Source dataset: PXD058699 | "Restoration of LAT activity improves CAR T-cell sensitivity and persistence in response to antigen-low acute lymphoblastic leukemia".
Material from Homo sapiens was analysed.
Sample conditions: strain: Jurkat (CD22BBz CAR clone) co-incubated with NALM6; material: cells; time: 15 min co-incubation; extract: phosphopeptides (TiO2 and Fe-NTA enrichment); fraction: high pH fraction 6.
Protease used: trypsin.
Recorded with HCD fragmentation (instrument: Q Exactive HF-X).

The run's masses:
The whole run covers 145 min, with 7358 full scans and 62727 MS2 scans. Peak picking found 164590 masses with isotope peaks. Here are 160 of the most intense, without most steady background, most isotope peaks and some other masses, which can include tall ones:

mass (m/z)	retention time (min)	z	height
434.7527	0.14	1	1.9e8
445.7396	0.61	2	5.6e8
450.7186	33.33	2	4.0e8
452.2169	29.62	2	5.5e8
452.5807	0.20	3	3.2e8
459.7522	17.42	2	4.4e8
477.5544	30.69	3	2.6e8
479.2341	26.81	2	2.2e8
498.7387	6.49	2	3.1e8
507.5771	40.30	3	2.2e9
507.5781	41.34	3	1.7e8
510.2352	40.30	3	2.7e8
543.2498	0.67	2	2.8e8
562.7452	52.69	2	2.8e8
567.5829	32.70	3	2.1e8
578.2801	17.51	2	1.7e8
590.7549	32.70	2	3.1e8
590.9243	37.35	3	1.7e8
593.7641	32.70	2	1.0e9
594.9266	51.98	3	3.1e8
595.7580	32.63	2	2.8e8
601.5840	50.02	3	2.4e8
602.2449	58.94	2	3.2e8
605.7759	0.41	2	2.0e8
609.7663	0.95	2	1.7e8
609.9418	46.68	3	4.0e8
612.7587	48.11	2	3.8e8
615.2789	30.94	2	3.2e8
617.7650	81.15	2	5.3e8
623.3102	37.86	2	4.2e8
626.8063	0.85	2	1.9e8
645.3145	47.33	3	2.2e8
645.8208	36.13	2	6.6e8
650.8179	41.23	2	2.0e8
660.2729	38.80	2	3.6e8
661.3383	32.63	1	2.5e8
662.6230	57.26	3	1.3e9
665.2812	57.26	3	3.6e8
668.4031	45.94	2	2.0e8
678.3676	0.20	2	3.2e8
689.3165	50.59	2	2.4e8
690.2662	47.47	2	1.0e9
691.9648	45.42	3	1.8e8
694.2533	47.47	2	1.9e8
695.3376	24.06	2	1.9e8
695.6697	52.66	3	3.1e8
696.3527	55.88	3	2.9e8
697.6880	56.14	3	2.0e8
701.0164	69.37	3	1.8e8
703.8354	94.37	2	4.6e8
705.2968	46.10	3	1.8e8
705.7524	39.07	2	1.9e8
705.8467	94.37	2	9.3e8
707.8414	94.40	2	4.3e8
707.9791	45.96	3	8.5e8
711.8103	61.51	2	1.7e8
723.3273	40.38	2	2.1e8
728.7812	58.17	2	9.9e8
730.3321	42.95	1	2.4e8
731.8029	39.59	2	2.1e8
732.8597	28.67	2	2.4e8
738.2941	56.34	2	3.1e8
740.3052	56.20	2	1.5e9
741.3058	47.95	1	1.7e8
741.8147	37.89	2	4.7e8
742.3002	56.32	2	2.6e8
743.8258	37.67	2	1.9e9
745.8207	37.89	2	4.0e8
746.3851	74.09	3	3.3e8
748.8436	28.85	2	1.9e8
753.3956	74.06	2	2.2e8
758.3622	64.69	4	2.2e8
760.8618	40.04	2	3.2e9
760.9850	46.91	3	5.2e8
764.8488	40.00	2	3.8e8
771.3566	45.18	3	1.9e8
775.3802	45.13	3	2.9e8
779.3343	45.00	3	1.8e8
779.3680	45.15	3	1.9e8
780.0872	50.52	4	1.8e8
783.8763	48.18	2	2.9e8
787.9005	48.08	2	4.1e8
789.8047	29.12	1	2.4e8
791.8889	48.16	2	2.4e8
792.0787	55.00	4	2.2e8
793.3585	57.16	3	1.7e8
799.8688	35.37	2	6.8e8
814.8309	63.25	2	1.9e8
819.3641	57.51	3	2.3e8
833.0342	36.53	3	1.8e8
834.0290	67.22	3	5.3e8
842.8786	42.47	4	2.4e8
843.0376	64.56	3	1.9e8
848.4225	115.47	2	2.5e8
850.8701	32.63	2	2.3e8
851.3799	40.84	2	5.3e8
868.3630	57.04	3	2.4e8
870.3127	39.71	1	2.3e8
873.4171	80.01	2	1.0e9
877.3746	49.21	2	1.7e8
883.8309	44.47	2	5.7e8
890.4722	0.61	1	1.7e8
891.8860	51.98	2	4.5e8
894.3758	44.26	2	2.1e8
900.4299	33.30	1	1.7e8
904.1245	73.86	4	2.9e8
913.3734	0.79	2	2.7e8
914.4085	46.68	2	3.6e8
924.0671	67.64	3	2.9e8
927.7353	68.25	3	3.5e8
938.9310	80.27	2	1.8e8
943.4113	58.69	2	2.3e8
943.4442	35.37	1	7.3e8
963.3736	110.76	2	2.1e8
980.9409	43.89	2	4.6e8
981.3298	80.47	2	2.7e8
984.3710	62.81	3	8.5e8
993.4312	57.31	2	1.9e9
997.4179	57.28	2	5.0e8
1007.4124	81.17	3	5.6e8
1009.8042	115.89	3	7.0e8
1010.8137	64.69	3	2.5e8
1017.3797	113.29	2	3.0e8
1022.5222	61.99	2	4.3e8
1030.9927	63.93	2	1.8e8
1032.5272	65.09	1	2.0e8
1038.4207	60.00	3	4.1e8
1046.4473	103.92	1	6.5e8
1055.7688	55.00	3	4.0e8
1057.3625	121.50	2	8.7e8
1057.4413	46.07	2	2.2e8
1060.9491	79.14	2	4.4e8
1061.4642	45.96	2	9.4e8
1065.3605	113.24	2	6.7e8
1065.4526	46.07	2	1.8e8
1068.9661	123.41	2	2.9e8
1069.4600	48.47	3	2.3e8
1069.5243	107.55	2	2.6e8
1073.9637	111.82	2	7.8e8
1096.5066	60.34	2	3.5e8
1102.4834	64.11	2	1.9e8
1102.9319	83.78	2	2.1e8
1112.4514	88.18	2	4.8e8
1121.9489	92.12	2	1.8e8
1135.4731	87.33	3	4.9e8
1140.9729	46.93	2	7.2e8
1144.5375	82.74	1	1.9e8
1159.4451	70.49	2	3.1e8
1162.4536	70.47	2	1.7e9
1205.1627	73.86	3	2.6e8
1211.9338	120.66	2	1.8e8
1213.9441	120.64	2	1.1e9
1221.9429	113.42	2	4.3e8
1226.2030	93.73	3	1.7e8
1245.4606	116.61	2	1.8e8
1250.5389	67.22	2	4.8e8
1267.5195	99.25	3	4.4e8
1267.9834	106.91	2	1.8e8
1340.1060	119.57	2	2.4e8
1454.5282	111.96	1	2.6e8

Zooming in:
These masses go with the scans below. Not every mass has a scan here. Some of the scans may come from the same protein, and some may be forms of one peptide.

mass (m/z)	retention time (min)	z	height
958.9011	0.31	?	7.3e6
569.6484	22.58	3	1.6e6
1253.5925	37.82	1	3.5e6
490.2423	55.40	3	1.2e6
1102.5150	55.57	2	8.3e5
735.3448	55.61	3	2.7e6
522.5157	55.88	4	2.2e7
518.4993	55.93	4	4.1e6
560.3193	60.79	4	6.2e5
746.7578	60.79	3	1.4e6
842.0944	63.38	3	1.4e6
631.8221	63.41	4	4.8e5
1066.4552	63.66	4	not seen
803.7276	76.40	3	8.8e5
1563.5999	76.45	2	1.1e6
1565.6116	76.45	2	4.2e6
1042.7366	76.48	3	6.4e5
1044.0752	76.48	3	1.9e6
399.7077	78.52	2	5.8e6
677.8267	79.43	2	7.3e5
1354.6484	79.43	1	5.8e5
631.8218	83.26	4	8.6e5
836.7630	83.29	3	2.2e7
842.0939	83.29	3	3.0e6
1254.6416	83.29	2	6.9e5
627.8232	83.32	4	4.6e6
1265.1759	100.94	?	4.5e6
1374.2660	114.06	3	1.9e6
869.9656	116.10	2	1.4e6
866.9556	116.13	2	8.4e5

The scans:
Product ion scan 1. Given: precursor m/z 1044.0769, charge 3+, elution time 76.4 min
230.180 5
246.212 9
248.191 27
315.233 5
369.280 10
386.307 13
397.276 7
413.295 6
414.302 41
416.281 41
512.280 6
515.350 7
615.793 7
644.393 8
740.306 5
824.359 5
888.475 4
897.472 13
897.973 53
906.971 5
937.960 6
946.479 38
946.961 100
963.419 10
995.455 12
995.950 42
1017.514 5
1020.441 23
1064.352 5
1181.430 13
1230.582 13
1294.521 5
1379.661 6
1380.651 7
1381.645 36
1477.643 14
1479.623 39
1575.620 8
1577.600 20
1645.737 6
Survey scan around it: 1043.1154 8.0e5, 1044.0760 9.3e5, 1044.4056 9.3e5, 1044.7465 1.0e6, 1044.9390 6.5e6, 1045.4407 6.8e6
Fragment ions:
615.793	y10^2+
963.419	y7
1020.441	y8
1230.582	y10
Shortlist:
1. GDS[Phospho]GVDTQNSEGNADEEDPLGPNC[Carbamidomethyl]YYDK[Label:2H(4)], 0.30
2. GDSGVDTQNS[Phospho]EGNADEEDPLGPNC[Carbamidomethyl]YYDK[Label:2H(4)], 0.15
3. GDSGVDT[Phospho]QNSEGNADEEDPLGPNC[Carbamidomethyl]YYDK[Label:2H(4)], 0.15
The site of the modification is ambiguous.

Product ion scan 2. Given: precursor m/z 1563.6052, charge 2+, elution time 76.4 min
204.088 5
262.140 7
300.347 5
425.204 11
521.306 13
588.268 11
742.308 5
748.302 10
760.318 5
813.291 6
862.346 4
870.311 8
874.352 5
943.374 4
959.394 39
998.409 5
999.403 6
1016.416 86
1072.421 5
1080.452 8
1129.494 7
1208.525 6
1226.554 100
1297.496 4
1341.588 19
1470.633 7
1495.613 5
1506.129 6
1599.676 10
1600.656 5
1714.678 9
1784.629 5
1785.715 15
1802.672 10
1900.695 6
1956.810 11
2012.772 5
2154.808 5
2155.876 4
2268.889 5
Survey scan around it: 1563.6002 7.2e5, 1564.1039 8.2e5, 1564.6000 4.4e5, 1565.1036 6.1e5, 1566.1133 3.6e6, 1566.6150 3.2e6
Fragment ions:
262.140	y2
425.204	y3
588.268	y4
742.308	b8-H2O
748.302	y5
760.318	b8
813.291	internal PNC[Carbamidomethyl]YYD
862.346	y6
874.352	b9
943.374	b10-H3PO4
959.394	y7
998.409	y8-H2O
999.403	y8-NH3
1016.416	y8
1072.421	b11-H3PO4
1129.494	y9
1208.525	y10-H2O
1226.554	y10
1341.588	y11
1470.633	y12
1599.676	y13
1714.678	y14
1785.715	y15
1802.672	b18-H3PO4
1956.810	y17
2012.772	b20-H3PO4
2268.889	y20-H3PO4
Shortlist:
1. GDSGVDTQNS[Phospho]EGNADEEDPLGPNC[Carbamidomethyl]YYDK, 0.90

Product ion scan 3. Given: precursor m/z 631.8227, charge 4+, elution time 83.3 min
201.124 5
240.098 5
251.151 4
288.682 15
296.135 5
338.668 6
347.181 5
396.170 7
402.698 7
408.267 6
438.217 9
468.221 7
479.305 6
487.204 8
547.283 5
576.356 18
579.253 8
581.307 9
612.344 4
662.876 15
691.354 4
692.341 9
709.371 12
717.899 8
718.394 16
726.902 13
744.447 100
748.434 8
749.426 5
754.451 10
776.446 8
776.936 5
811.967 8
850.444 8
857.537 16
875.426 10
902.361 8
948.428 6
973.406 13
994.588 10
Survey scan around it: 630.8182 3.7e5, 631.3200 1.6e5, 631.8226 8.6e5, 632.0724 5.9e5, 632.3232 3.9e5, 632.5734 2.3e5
Fragment ions:
251.151	internal HL
288.682	y6^2+
296.135	internal SAH
338.668	b6-H3PO4^2+
402.698	b7-H3PO4^2+
408.267	y4
438.217	b8-H3PO4^2+
479.305	y5
487.204	b8^2+
547.283	b5-H3PO4
576.356	y6
612.344	y13^2+
662.876	y14^2+
717.899	y15-H2O^2+
718.394	y15-NH3^2+
726.902	y15^2+
744.447	y8
776.446	y16^2+
811.967	y17^2+
857.537	y9
875.426	b8-H3PO4
902.361	b7
973.406	b8
994.588	y10
Shortlist:
1. K[Label:2H(4)]S[Phospho]PTM[Oxidation]EQAVQTASAHLPAPAAVGR[Label:13C(6)], 0.85
2. K[Label:2H(4)]SPT[Phospho]M[Oxidation]EQAVQTASAHLPAPAAVGR[Label:13C(6)], 0.15
The site of the modification is ambiguous.

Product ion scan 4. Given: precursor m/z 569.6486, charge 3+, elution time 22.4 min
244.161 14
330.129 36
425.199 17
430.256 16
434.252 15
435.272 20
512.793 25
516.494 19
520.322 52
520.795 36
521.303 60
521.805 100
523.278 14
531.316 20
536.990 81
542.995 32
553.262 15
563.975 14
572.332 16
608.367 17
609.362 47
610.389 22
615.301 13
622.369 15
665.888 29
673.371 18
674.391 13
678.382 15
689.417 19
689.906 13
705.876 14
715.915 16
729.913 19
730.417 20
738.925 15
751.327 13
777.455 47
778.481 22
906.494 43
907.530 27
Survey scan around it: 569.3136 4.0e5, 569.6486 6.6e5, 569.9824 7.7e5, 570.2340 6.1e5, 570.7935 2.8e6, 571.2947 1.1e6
Fragment ions:
330.129	b2
536.990	parent-H3PO4^3+
563.975	parent-NH3^3+
622.369	b12-H3PO4^2+
665.888	b13-H3PO4^2+
689.417	y13^2+
705.876	b13-H2O^2+
729.913	b14-H3PO4^2+
730.417	b14-H3PO4^2+ isotope
778.481	b7-H3PO4
Shortlist:
1. R[Label:13C(6)]S[Phospho]PVSTR[Label:13C(6)]PLPSASQK[Label:2H(4)], 0.45
2. R[Label:13C(6)]SPVSTR[Label:13C(6)]PLPS[Phospho]ASQK[Label:2H(4)], 0.15
3. R[Label:13C(6)]SPVS[Phospho]TR[Label:13C(6)]PLPSASQK[Label:2H(4)], 0.05
The site of the modification is ambiguous.

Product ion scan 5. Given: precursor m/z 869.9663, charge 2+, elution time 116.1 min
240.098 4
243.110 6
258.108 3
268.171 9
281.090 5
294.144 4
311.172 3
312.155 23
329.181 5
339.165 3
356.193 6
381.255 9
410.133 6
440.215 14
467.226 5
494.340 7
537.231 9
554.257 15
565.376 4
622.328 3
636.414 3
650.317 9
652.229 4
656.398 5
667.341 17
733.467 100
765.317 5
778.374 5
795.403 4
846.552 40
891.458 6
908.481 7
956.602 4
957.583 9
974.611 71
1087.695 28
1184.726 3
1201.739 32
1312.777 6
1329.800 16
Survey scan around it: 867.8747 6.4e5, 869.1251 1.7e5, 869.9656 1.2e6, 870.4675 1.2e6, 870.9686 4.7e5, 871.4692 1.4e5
Fragment ions:
240.098	internal EQ-H2O
243.110	internal QN
258.108	internal EQ
268.171	y2
281.090	b2
312.155	b3-H3PO4
356.193	internal QNI
381.255	y3
410.133	b3
440.215	b4-H3PO4
494.340	y4
554.257	b5-H3PO4
565.376	y5
636.414	y6
652.229	b5
656.398	y12-H2O^2+
667.341	b6-H3PO4
733.467	y7
765.317	b6
795.403	b7-H3PO4
846.552	y8
908.481	b8-H3PO4
956.602	y9-H2O
957.583	y9-NH3
974.611	y9
1087.695	y10
1201.739	y11
1312.777	y12-NH3
1329.800	y12
Shortlist:
1. S[Phospho]LEQNIQLPAALLSR[Label:13C(6)], 0.99

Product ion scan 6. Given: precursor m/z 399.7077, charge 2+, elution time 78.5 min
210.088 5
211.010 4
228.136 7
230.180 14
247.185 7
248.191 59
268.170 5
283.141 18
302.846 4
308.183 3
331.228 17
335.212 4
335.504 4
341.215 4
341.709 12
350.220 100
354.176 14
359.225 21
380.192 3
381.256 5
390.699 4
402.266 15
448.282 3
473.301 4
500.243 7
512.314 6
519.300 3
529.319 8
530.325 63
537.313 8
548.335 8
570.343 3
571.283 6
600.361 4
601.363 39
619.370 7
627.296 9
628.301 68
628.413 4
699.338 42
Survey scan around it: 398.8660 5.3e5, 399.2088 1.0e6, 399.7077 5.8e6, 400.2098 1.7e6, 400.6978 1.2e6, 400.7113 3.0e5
Fragment ions:
228.136	b3
230.180	y2-H2O
248.191	y2
331.228	y3-H3PO4
390.699	parent-H2O^2+
402.266	y4-H3PO4
473.301	y5-H3PO4
500.243	y4
530.325	y6-H3PO4
571.283	y5
601.363	y7-H3PO4
628.301	y6
699.338	y7
Shortlist:
1. VAGAAT[Phospho]PK[Label:2H(4)], 0.99

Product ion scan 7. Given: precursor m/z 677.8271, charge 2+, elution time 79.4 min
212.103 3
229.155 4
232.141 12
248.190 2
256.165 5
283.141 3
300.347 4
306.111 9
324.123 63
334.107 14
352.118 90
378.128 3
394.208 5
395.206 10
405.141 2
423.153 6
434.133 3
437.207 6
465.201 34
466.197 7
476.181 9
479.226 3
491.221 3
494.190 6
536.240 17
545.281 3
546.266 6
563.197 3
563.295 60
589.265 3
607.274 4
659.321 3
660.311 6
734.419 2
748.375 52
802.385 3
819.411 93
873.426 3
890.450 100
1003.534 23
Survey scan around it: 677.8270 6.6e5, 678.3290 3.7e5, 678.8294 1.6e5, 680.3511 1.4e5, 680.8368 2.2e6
Fragment ions:
212.103	internal NP
232.141	y2
256.165	internal LAA
283.141	internal ANP
324.123	a3
334.107	b3-H2O
352.118	b3
395.206	y3
437.207	a4
465.201	b4
536.240	b5
546.266	y5-NH3
563.295	y5
589.265	b6-H2O
607.274	b6
748.375	y7
802.385	y8-NH3
819.411	y8
873.426	y9-NH3
890.450	y9
1003.534	y10
Shortlist:
1. C[Trioxidation]SILAAANPAYGR, 0.85

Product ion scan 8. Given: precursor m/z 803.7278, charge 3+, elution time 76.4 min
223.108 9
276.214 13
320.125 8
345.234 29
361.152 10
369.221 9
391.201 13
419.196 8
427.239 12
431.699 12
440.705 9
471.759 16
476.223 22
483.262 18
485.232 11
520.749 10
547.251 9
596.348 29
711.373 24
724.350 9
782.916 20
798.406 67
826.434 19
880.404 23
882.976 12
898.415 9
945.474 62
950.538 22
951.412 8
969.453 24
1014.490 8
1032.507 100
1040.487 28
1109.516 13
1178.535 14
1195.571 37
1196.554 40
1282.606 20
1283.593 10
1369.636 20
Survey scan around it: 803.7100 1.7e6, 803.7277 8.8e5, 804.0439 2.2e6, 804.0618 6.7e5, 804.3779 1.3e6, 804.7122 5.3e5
Fragment ions:
419.196	b4-H3PO4
547.251	b5-H3PO4
782.916	y14^2+
826.434	y15^2+
882.976	y16^2+
950.538	y8
Shortlist:
1. S[Phospho]VSYQLSPLDSTTPHTLVHDK[Label:2H(4)], 0.70
2. SVS[Phospho]YQLSPLDSTTPHTLVHDK[Label:2H(4)], 0.15
The site of the modification is ambiguous.

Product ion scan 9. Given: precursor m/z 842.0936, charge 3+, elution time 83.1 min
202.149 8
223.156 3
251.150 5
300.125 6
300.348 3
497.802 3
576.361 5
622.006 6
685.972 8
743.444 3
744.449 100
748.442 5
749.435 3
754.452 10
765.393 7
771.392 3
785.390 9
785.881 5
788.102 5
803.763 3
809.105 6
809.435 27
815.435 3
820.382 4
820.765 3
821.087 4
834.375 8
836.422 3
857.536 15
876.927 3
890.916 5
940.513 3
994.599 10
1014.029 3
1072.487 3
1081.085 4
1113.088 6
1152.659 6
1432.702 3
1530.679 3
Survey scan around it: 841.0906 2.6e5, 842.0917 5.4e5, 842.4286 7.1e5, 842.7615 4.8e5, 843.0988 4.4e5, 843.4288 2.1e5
Same neutral mass as scan 3, at another charge and at about the same time. Shared peaks include that scan's y6, y8, y9 and y10.
Fragment ions:
202.149	b2-H3PO4
223.156	internal HL-CO
251.150	internal HL
300.125	b2
497.802	y10^2+
576.361	y6
744.449	y8
785.390	b15-H3PO4^2+
809.435	parent-H3PO4^3+
820.765	parent-CH4SO^3+
834.375	b15^2+
836.422	parent-NH3^3+
857.536	y9
890.916	b16^2+
940.513	y19^2+
994.599	y10
1014.029	y20^2+
1072.487	b9
1081.085	y22-CH4SO^2+
1113.088	y22^2+
1152.659	y12
1432.702	b14-H3PO4
1530.679	b14
Shortlist:
1. K[Label:2H(4)]S[Phospho]PTM[Oxidation]EQAVQTASAHLPAPAAVGR[Label:13C(6)], 0.90

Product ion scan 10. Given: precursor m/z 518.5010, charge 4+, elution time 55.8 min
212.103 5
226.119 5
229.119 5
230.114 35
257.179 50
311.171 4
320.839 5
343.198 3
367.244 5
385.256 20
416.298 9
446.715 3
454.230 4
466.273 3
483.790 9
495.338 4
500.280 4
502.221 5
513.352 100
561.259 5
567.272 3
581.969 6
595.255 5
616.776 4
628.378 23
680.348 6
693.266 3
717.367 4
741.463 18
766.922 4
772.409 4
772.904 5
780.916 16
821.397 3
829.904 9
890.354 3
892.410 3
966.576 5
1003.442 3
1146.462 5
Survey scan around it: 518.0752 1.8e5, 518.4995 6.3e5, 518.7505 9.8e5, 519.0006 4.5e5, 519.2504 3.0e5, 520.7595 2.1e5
Fragment ions:
212.103	b2-H2O
226.119	internal PQ
229.119	internal LD
230.114	b2
257.179	y4^2+
343.198	b3
367.244	internal PLR
416.298	y3
454.230	internal PQLD
483.790	y8^2+
495.338	y4-H2O
513.352	y4
616.776	b11-H3PO4^2+
628.378	y5
680.348	y11-NH3^2+
717.367	y12^2+
741.463	y6
966.576	y8
Shortlist:
1. TQLS[Phospho]QGRSS[Phospho]PQLDPLRK, 0.75
2. TQLS[Phospho]QGRS[Phospho]SPQLDPLRK, 0.15
3. TQLSQGRS[Phospho]S[Phospho]PQLDPLRK, 0.10
The site of the modification is ambiguous.

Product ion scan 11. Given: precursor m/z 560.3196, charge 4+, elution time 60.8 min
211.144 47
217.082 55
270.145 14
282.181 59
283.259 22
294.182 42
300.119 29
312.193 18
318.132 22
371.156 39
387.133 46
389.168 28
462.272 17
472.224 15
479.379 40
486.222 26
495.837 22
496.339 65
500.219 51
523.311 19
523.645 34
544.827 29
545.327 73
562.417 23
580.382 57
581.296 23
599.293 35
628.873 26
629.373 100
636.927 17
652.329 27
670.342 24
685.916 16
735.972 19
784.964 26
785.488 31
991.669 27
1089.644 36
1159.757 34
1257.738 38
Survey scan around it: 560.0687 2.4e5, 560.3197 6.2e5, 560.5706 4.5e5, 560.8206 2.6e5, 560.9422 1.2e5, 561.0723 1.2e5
Fragment ions:
211.144	internal PL
217.082	b2
270.145	internal TAP
282.181	internal APL
283.259	y2
294.182	internal PTI-H2O
300.119	b3-H2O
312.193	internal PTI
318.132	b3
371.156	b4-H2O
389.168	b4
479.379	y4
486.222	b5
496.339	y9-H3PO4^2+
523.645	y14^3+
545.327	y9^2+
562.417	y5-H3PO4
580.382	y11-H3PO4^2+
581.296	b6-H2O
629.373	y11^2+
636.927	y12-H3PO4^2+
652.329	b7-H2O
670.342	b7
685.916	y12^2+
735.972	y14-H3PO4^2+
784.964	y14^2+
991.669	y9-H3PO4
1089.644	y9
1159.757	y11-H3PO4
1257.738	y11
Shortlist:
1. SETAPLAPTIPAPAEK[Label:2H(4)]T[Phospho]PVK[Label:2H(4)]K[Label:2H(4)], 0.99

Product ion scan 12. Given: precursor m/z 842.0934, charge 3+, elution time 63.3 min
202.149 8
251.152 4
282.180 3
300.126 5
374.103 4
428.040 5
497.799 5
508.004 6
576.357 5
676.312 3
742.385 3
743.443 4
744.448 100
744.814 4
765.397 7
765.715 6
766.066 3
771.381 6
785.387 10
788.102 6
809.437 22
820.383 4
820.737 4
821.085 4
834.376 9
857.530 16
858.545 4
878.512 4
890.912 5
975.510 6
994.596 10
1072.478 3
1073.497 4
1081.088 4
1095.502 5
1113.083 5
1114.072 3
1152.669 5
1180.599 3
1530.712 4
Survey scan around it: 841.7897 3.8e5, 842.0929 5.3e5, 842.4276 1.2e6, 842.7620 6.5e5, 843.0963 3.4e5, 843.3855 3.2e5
Same precursor as scan 9, but 20 min earlier. The peaks in common include scan 9's b16^2+, y6, y8, y9, y10, y10^2+, y12 and y22^2+.
Fragment ions:
202.149	b2-H3PO4
251.152	internal HL
282.180	internal LPA
300.126	b2
497.799	y10^2+
576.357	y6
742.385	y22^3+
744.448	y8
785.387	b15-H3PO4^2+
809.437	parent-H3PO4^3+
834.376	b15^2+
857.530	y9
890.912	b16^2+
994.596	y10
1072.478	b9
1113.083	y22^2+
1152.669	y12
Shortlist:
1. K[Label:2H(4)]S[Phospho]PTM[Oxidation]EQAVQTASAHLPAPAAVGR[Label:13C(6)], 0.90

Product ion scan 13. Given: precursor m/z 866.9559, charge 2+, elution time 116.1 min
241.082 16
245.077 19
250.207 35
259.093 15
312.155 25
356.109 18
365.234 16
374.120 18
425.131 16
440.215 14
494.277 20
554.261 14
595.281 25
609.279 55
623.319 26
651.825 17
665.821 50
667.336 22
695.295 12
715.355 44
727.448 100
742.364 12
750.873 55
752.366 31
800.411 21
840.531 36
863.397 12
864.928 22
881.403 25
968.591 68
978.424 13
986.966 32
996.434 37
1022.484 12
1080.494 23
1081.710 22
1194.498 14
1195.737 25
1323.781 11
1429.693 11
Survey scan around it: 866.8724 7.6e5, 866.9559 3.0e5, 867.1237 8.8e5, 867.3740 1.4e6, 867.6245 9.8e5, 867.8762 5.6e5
Relative to scan 5, this peptide measures about 6.02 Da lighter. Shifted by that mass: scan 5's y7 to 727.448, y8 to 840.531, y9 to 968.591, y12 to 1323.781.
Fragment ions:
312.155	b3-H3PO4
440.215	b4-H3PO4
554.261	b5-H3PO4
667.336	b6-H3PO4
727.448	y7
840.531	y8
968.591	y9
1323.781	y12
Shortlist:
1. S[Phospho]LEQNIQLPAALLSR, 0.90

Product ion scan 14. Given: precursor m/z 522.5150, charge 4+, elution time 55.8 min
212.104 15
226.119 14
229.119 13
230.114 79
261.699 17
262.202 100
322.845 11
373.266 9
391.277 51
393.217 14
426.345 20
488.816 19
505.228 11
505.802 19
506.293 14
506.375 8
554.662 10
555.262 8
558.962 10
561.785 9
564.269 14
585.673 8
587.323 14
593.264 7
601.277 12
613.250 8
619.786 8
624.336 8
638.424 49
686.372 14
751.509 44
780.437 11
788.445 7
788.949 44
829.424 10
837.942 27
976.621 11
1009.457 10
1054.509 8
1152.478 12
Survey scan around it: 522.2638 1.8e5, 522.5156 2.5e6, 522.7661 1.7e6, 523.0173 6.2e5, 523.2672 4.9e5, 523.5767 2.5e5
Fragment ions:
212.104	b2-H2O
226.119	internal PQ
229.119	internal LD
230.114	b2
262.202	y4^2+
373.266	internal PLR[Label:13C(6)]
426.345	y3
488.816	y8^2+
506.375	y4-NH3
619.786	b11-H3PO4^2+
638.424	y5
751.509	y6
976.621	y8
Shortlist:
1. TQLSQGR[Label:13C(6)]S[Phospho]S[Phospho]PQLDPLR[Label:13C(6)]K[Label:2H(4)], 0.50
2. TQLS[Phospho]QGR[Label:13C(6)]SS[Phospho]PQLDPLR[Label:13C(6)]K[Label:2H(4)], 0.30
3. TQLS[Phospho]QGR[Label:13C(6)]S[Phospho]SPQLDPLR[Label:13C(6)]K[Label:2H(4)], 0.05
The site of the modification is ambiguous.

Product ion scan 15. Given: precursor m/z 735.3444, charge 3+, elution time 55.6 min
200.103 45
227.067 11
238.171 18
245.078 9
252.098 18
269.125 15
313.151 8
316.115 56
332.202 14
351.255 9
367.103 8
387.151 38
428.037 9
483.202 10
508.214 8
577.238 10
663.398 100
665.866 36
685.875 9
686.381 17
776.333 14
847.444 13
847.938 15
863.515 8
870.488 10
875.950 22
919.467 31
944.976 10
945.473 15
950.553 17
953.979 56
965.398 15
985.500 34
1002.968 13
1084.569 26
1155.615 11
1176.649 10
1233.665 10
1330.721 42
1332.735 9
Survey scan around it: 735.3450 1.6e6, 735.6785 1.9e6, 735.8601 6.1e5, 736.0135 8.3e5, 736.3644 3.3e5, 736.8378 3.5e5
Fragment ions:
200.103	b2
238.171	y2
269.125	b3-H3PO4
313.151	internal PSGA
332.202	y7^2+
351.255	y3
367.103	b3
663.398	y7
665.866	y14^2+
776.333	b8-H3PO4
847.444	y17^2+
847.938	y17^2+ isotope
863.515	y9
875.950	y18^2+
919.467	y19^2+
950.553	y10
953.979	y20-H3PO4^2+
1002.968	y20^2+
1176.649	y12
1233.665	y13
1330.721	y14
Shortlist:
1. AQS[Phospho]SGPEHPGPESSLPSGALSK[Label:2H(4)], 0.95

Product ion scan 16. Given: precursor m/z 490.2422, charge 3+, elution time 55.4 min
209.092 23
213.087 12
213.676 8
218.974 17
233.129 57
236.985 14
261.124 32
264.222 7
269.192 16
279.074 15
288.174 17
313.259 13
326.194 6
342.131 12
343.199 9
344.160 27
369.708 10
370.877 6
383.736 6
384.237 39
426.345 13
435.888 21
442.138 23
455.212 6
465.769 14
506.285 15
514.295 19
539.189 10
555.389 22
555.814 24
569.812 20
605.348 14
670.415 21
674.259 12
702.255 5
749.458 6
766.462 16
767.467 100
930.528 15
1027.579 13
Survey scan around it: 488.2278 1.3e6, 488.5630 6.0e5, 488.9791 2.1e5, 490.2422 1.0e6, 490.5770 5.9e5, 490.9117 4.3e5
Fragment ions:
269.192	y4-H2O^2+
313.259	y2
384.237	y6^2+
455.212	internal PDLE
555.389	y4
670.415	y5
674.259	a6
702.255	b6
749.458	y6-H2O
767.467	y6
Shortlist:
1. NYSLGS[Phospho]PDLEK[Label:2H(4)]R[Label:13C(6)], 0.35
2. NYS[Phospho]LGSPDLEK[Label:2H(4)]R[Label:13C(6)], 0.30
The site of the modification is ambiguous.

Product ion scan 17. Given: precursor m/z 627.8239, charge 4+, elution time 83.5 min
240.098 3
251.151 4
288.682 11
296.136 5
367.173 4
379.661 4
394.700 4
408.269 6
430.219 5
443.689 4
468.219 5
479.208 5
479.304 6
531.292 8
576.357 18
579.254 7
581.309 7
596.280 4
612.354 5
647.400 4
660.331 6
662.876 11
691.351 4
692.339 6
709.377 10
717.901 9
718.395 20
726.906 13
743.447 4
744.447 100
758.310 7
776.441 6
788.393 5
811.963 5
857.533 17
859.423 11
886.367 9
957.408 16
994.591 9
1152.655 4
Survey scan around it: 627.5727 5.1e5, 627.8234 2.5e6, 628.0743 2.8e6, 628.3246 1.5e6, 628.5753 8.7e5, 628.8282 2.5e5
Compared with scan 12, the neutral mass is about 15.99 Da lighter. Shared peaks include scan 12's y6, y8, y9, y10 and y12.
Fragment ions:
251.151	internal HL
288.682	y6^2+
296.136	internal SAH
367.173	internal ASAH
379.661	b6^2+
394.700	b7-H3PO4^2+
408.269	y4
430.219	b8-H3PO4^2+
443.689	b7^2+
479.208	b8^2+
479.304	y5
531.292	b5-H3PO4
576.357	y6
612.354	y13^2+
647.400	y7
660.331	b6-H3PO4
662.876	y14^2+
717.901	y15-H2O^2+
718.395	y15-NH3^2+
726.906	y15^2+
744.447	y8
758.310	b6
776.441	y16^2+
788.393	b7-H3PO4
811.963	y17^2+
857.533	y9
859.423	b8-H3PO4
886.367	b7
957.408	b8
994.591	y10
1152.655	y12
Shortlist:
1. K[Label:2H(4)]S[Phospho]PTMEQAVQTASAHLPAPAAVGR[Label:13C(6)], 0.85
2. K[Label:2H(4)]SPT[Phospho]MEQAVQTASAHLPAPAAVGR[Label:13C(6)], 0.15
The site of the modification is ambiguous.

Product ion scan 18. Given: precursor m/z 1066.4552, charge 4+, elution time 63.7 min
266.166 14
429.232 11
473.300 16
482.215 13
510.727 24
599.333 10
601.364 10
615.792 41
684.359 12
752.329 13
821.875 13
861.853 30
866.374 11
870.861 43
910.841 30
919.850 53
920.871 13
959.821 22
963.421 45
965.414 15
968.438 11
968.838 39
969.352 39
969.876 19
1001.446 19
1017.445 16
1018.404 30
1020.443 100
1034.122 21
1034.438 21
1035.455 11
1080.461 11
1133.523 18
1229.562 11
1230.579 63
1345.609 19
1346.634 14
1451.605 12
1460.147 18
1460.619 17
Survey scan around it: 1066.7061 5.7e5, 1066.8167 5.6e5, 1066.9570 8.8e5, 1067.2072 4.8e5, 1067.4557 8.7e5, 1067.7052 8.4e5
Fragment ions:
266.166	y2
429.232	y3
482.215	y7^2+
510.727	y8^2+
615.792	y10^2+
752.329	y5
866.374	y6
963.421	y7
1020.443	y8
1133.523	y9
1230.579	y10
1345.609	y11
Shortlist:
1. QEK[Label:2H(4)]PVNGEDK[Label:2H(4)]GDSGVDTQNS[Phospho]EGNADEEDPLGPNC[Carbamidomethyl]YYDK[Label:2H(4)], 0.25
2. QEK[Label:2H(4)]PVNGEDK[Label:2H(4)]GDS[Phospho]GVDTQNSEGNADEEDPLGPNC[Carbamidomethyl]YYDK[Label:2H(4)], 0.20
3. QEK[Label:2H(4)]PVNGEDK[Label:2H(4)]GDSGVDT[Phospho]QNSEGNADEEDPLGPNC[Carbamidomethyl]YYDK[Label:2H(4)], 0.10
The site of the modification is ambiguous.

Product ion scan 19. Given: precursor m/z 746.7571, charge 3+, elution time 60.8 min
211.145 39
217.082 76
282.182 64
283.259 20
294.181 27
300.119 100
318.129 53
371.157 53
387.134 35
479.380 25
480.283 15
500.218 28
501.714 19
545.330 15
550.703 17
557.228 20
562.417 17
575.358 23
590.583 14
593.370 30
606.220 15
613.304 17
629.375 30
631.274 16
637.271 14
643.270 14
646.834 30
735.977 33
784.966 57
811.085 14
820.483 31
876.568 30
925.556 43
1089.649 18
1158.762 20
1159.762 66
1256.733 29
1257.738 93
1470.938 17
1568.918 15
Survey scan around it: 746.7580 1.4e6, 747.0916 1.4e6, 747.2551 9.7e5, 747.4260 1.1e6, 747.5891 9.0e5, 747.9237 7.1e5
Same neutral mass as scan 11, at another charge and at about the same time. The peaks in common include that scan's b3, y2, y4, y9, y9^2+, y11, y11^2+ and y14^2+.
Fragment ions:
211.145	internal PL
217.082	b2
282.182	internal APL
283.259	y2
300.119	b3-H2O
318.129	b3
371.157	b4-H2O
479.380	y4
480.283	internal PLAPT
545.330	y9^2+
562.417	y5-H3PO4
593.370	internal PLAPTI
629.375	y11^2+
735.977	y14-H3PO4^2+
784.966	y14^2+
820.483	y15^2+
876.568	y17-H3PO4^2+
925.556	y17^2+
1089.649	y9
1159.762	y11-H3PO4
1257.738	y11
1470.938	y14-H3PO4
1568.918	y14
Shortlist:
1. SETAPLAPTIPAPAEK[Label:2H(4)]T[Phospho]PVK[Label:2H(4)]K[Label:2H(4)], 0.99

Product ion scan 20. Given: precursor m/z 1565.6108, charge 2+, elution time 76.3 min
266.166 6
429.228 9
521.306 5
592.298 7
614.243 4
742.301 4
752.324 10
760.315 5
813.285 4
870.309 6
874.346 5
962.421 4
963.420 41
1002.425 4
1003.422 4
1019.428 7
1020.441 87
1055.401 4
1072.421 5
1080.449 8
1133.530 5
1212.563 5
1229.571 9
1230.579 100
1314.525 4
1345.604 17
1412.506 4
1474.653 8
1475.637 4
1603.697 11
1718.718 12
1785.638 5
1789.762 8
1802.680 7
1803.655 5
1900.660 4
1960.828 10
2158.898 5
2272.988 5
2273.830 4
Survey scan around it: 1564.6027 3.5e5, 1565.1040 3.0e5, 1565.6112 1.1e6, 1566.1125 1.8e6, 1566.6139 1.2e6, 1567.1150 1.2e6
Relative to scan 2, this peptide measures about 4.01 Da heavier. Recurring here: scan 2's b8 and b9. Shifted by that mass: scan 2's y5 to 752.324, y7 to 963.420, y8 to 1020.441, y9 to 1133.530, y10 to 1230.579.
Fragment ions:
266.166	y2
429.228	y3
592.298	y4
614.243	b7-H2O
742.301	b8-H2O
752.324	y5
760.315	b8
874.346	b9
963.420	y7
1002.425	y8-H2O
1003.422	y8-NH3
1020.441	y8
1072.421	b11-H3PO4
1133.530	y9
1212.563	y10-H2O
1230.579	y10
1314.525	b14-H3PO4
1345.604	y11
1412.506	b14
1474.653	y12
1603.697	y13
1718.718	y14
1785.638	b17
1789.762	y15
1802.680	b18-H3PO4
1900.660	b18
1960.828	y17
2158.898	y19-H3PO4
Shortlist:
1. GDSGVDTQNS[Phospho]EGNADEEDPLGPNC[Carbamidomethyl]YYDK[Label:2H(4)], 0.95

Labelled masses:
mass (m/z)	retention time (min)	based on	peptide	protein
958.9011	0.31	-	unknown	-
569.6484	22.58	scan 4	R[Label:13C(6)]S[Phospho]PVSTR[Label:13C(6)]PLPSASQK[Label:2H(4)] (only a guess)	LSM14A, if the peptide is right
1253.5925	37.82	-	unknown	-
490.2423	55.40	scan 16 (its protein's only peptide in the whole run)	NYSLGS[Phospho]PDLEK[Label:2H(4)]R[Label:13C(6)] (only a guess)	FSIP2, if the peptide is right (rests on one peptide)
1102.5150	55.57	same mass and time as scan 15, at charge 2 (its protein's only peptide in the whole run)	AQS[Phospho]SGPEHPGPESSLPSGALSK[Label:2H(4)]	ZNF395 (rests on one peptide)
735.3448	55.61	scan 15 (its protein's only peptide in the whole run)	AQS[Phospho]SGPEHPGPESSLPSGALSK[Label:2H(4)]	ZNF395 (rests on one peptide)
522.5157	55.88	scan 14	TQLSQGR[Label:13C(6)]S[Phospho]S[Phospho]PQLDPLR[Label:13C(6)]K[Label:2H(4)] (site uncertain)	LSM14A
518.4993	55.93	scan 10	TQLS[Phospho]QGRSS[Phospho]PQLDPLRK (site uncertain)	LSM14A
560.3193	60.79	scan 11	SETAPLAPTIPAPAEK[Label:2H(4)]T[Phospho]PVK[Label:2H(4)]K[Label:2H(4)]	H1-3
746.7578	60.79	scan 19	SETAPLAPTIPAPAEK[Label:2H(4)]T[Phospho]PVK[Label:2H(4)]K[Label:2H(4)]	H1-3
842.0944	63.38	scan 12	K[Label:2H(4)]S[Phospho]PTM[Oxidation]EQAVQTASAHLPAPAAVGR[Label:13C(6)]	LSM14A
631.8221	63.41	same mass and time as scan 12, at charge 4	K[Label:2H(4)]S[Phospho]PTM[Oxidation]EQAVQTASAHLPAPAAVGR[Label:13C(6)]	LSM14A
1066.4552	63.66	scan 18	QEK[Label:2H(4)]PVNGEDK[Label:2H(4)]GDSGVDTQNS[Phospho]EGNADEEDPLGPNC[Carbamidomethyl]YYDK[Label:2H(4)] (only a guess)	LSM14A, if the peptide is right
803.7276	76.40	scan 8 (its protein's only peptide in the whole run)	S[Phospho]VSYQLSPLDSTTPHTLVHDK[Label:2H(4)] (site uncertain)	PPP1R16A (rests on one peptide)
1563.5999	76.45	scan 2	GDSGVDTQNS[Phospho]EGNADEEDPLGPNC[Carbamidomethyl]YYDK	LSM14A
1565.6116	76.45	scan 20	GDSGVDTQNS[Phospho]EGNADEEDPLGPNC[Carbamidomethyl]YYDK[Label:2H(4)]	LSM14A
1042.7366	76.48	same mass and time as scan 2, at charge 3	GDSGVDTQNS[Phospho]EGNADEEDPLGPNC[Carbamidomethyl]YYDK	LSM14A
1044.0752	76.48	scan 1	GDS[Phospho]GVDTQNSEGNADEEDPLGPNC[Carbamidomethyl]YYDK[Label:2H(4)] (only a guess)	LSM14A, if the peptide is right
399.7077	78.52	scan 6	VAGAAT[Phospho]PK[Label:2H(4)]	H1-3
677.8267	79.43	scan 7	C[Trioxidation]SILAAANPAYGR	MCM7
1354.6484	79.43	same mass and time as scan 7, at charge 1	C[Trioxidation]SILAAANPAYGR	MCM7
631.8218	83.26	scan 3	K[Label:2H(4)]S[Phospho]PTM[Oxidation]EQAVQTASAHLPAPAAVGR[Label:13C(6)] (site uncertain)	LSM14A
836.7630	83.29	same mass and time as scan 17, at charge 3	K[Label:2H(4)]S[Phospho]PTMEQAVQTASAHLPAPAAVGR[Label:13C(6)] (site uncertain)	LSM14A
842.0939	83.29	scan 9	K[Label:2H(4)]S[Phospho]PTM[Oxidation]EQAVQTASAHLPAPAAVGR[Label:13C(6)]	LSM14A
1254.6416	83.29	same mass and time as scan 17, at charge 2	K[Label:2H(4)]S[Phospho]PTMEQAVQTASAHLPAPAAVGR[Label:13C(6)] (site uncertain)	LSM14A
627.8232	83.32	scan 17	K[Label:2H(4)]S[Phospho]PTMEQAVQTASAHLPAPAAVGR[Label:13C(6)] (site uncertain)	LSM14A
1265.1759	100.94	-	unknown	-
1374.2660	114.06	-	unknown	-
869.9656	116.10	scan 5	S[Phospho]LEQNIQLPAALLSR[Label:13C(6)]	MCM7
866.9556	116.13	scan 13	S[Phospho]LEQNIQLPAALLSR	MCM7

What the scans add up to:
- Scans 2, 3, 9, 10, 12, 14, 17 and 20: 3 peptides of Protein LSM14 homolog A (LSM14A, Q8ND56). These scans cover residues 175-214 and 338-365 of its 463 residues. Scans 1, 4 and 18 may belong here too.
- Scans 5, 7 and 13: 2 peptides of DNA replication licensing factor MCM7 (MCM7, P33993). These scans cover residues 482-494 and 500-514 of its 719 residues.
- Scans 6, 11 and 19: 2 peptides of Histone H1.3 (H1-3, P16402). These scans cover residues 2-22 and 142-149 of its 221 residues.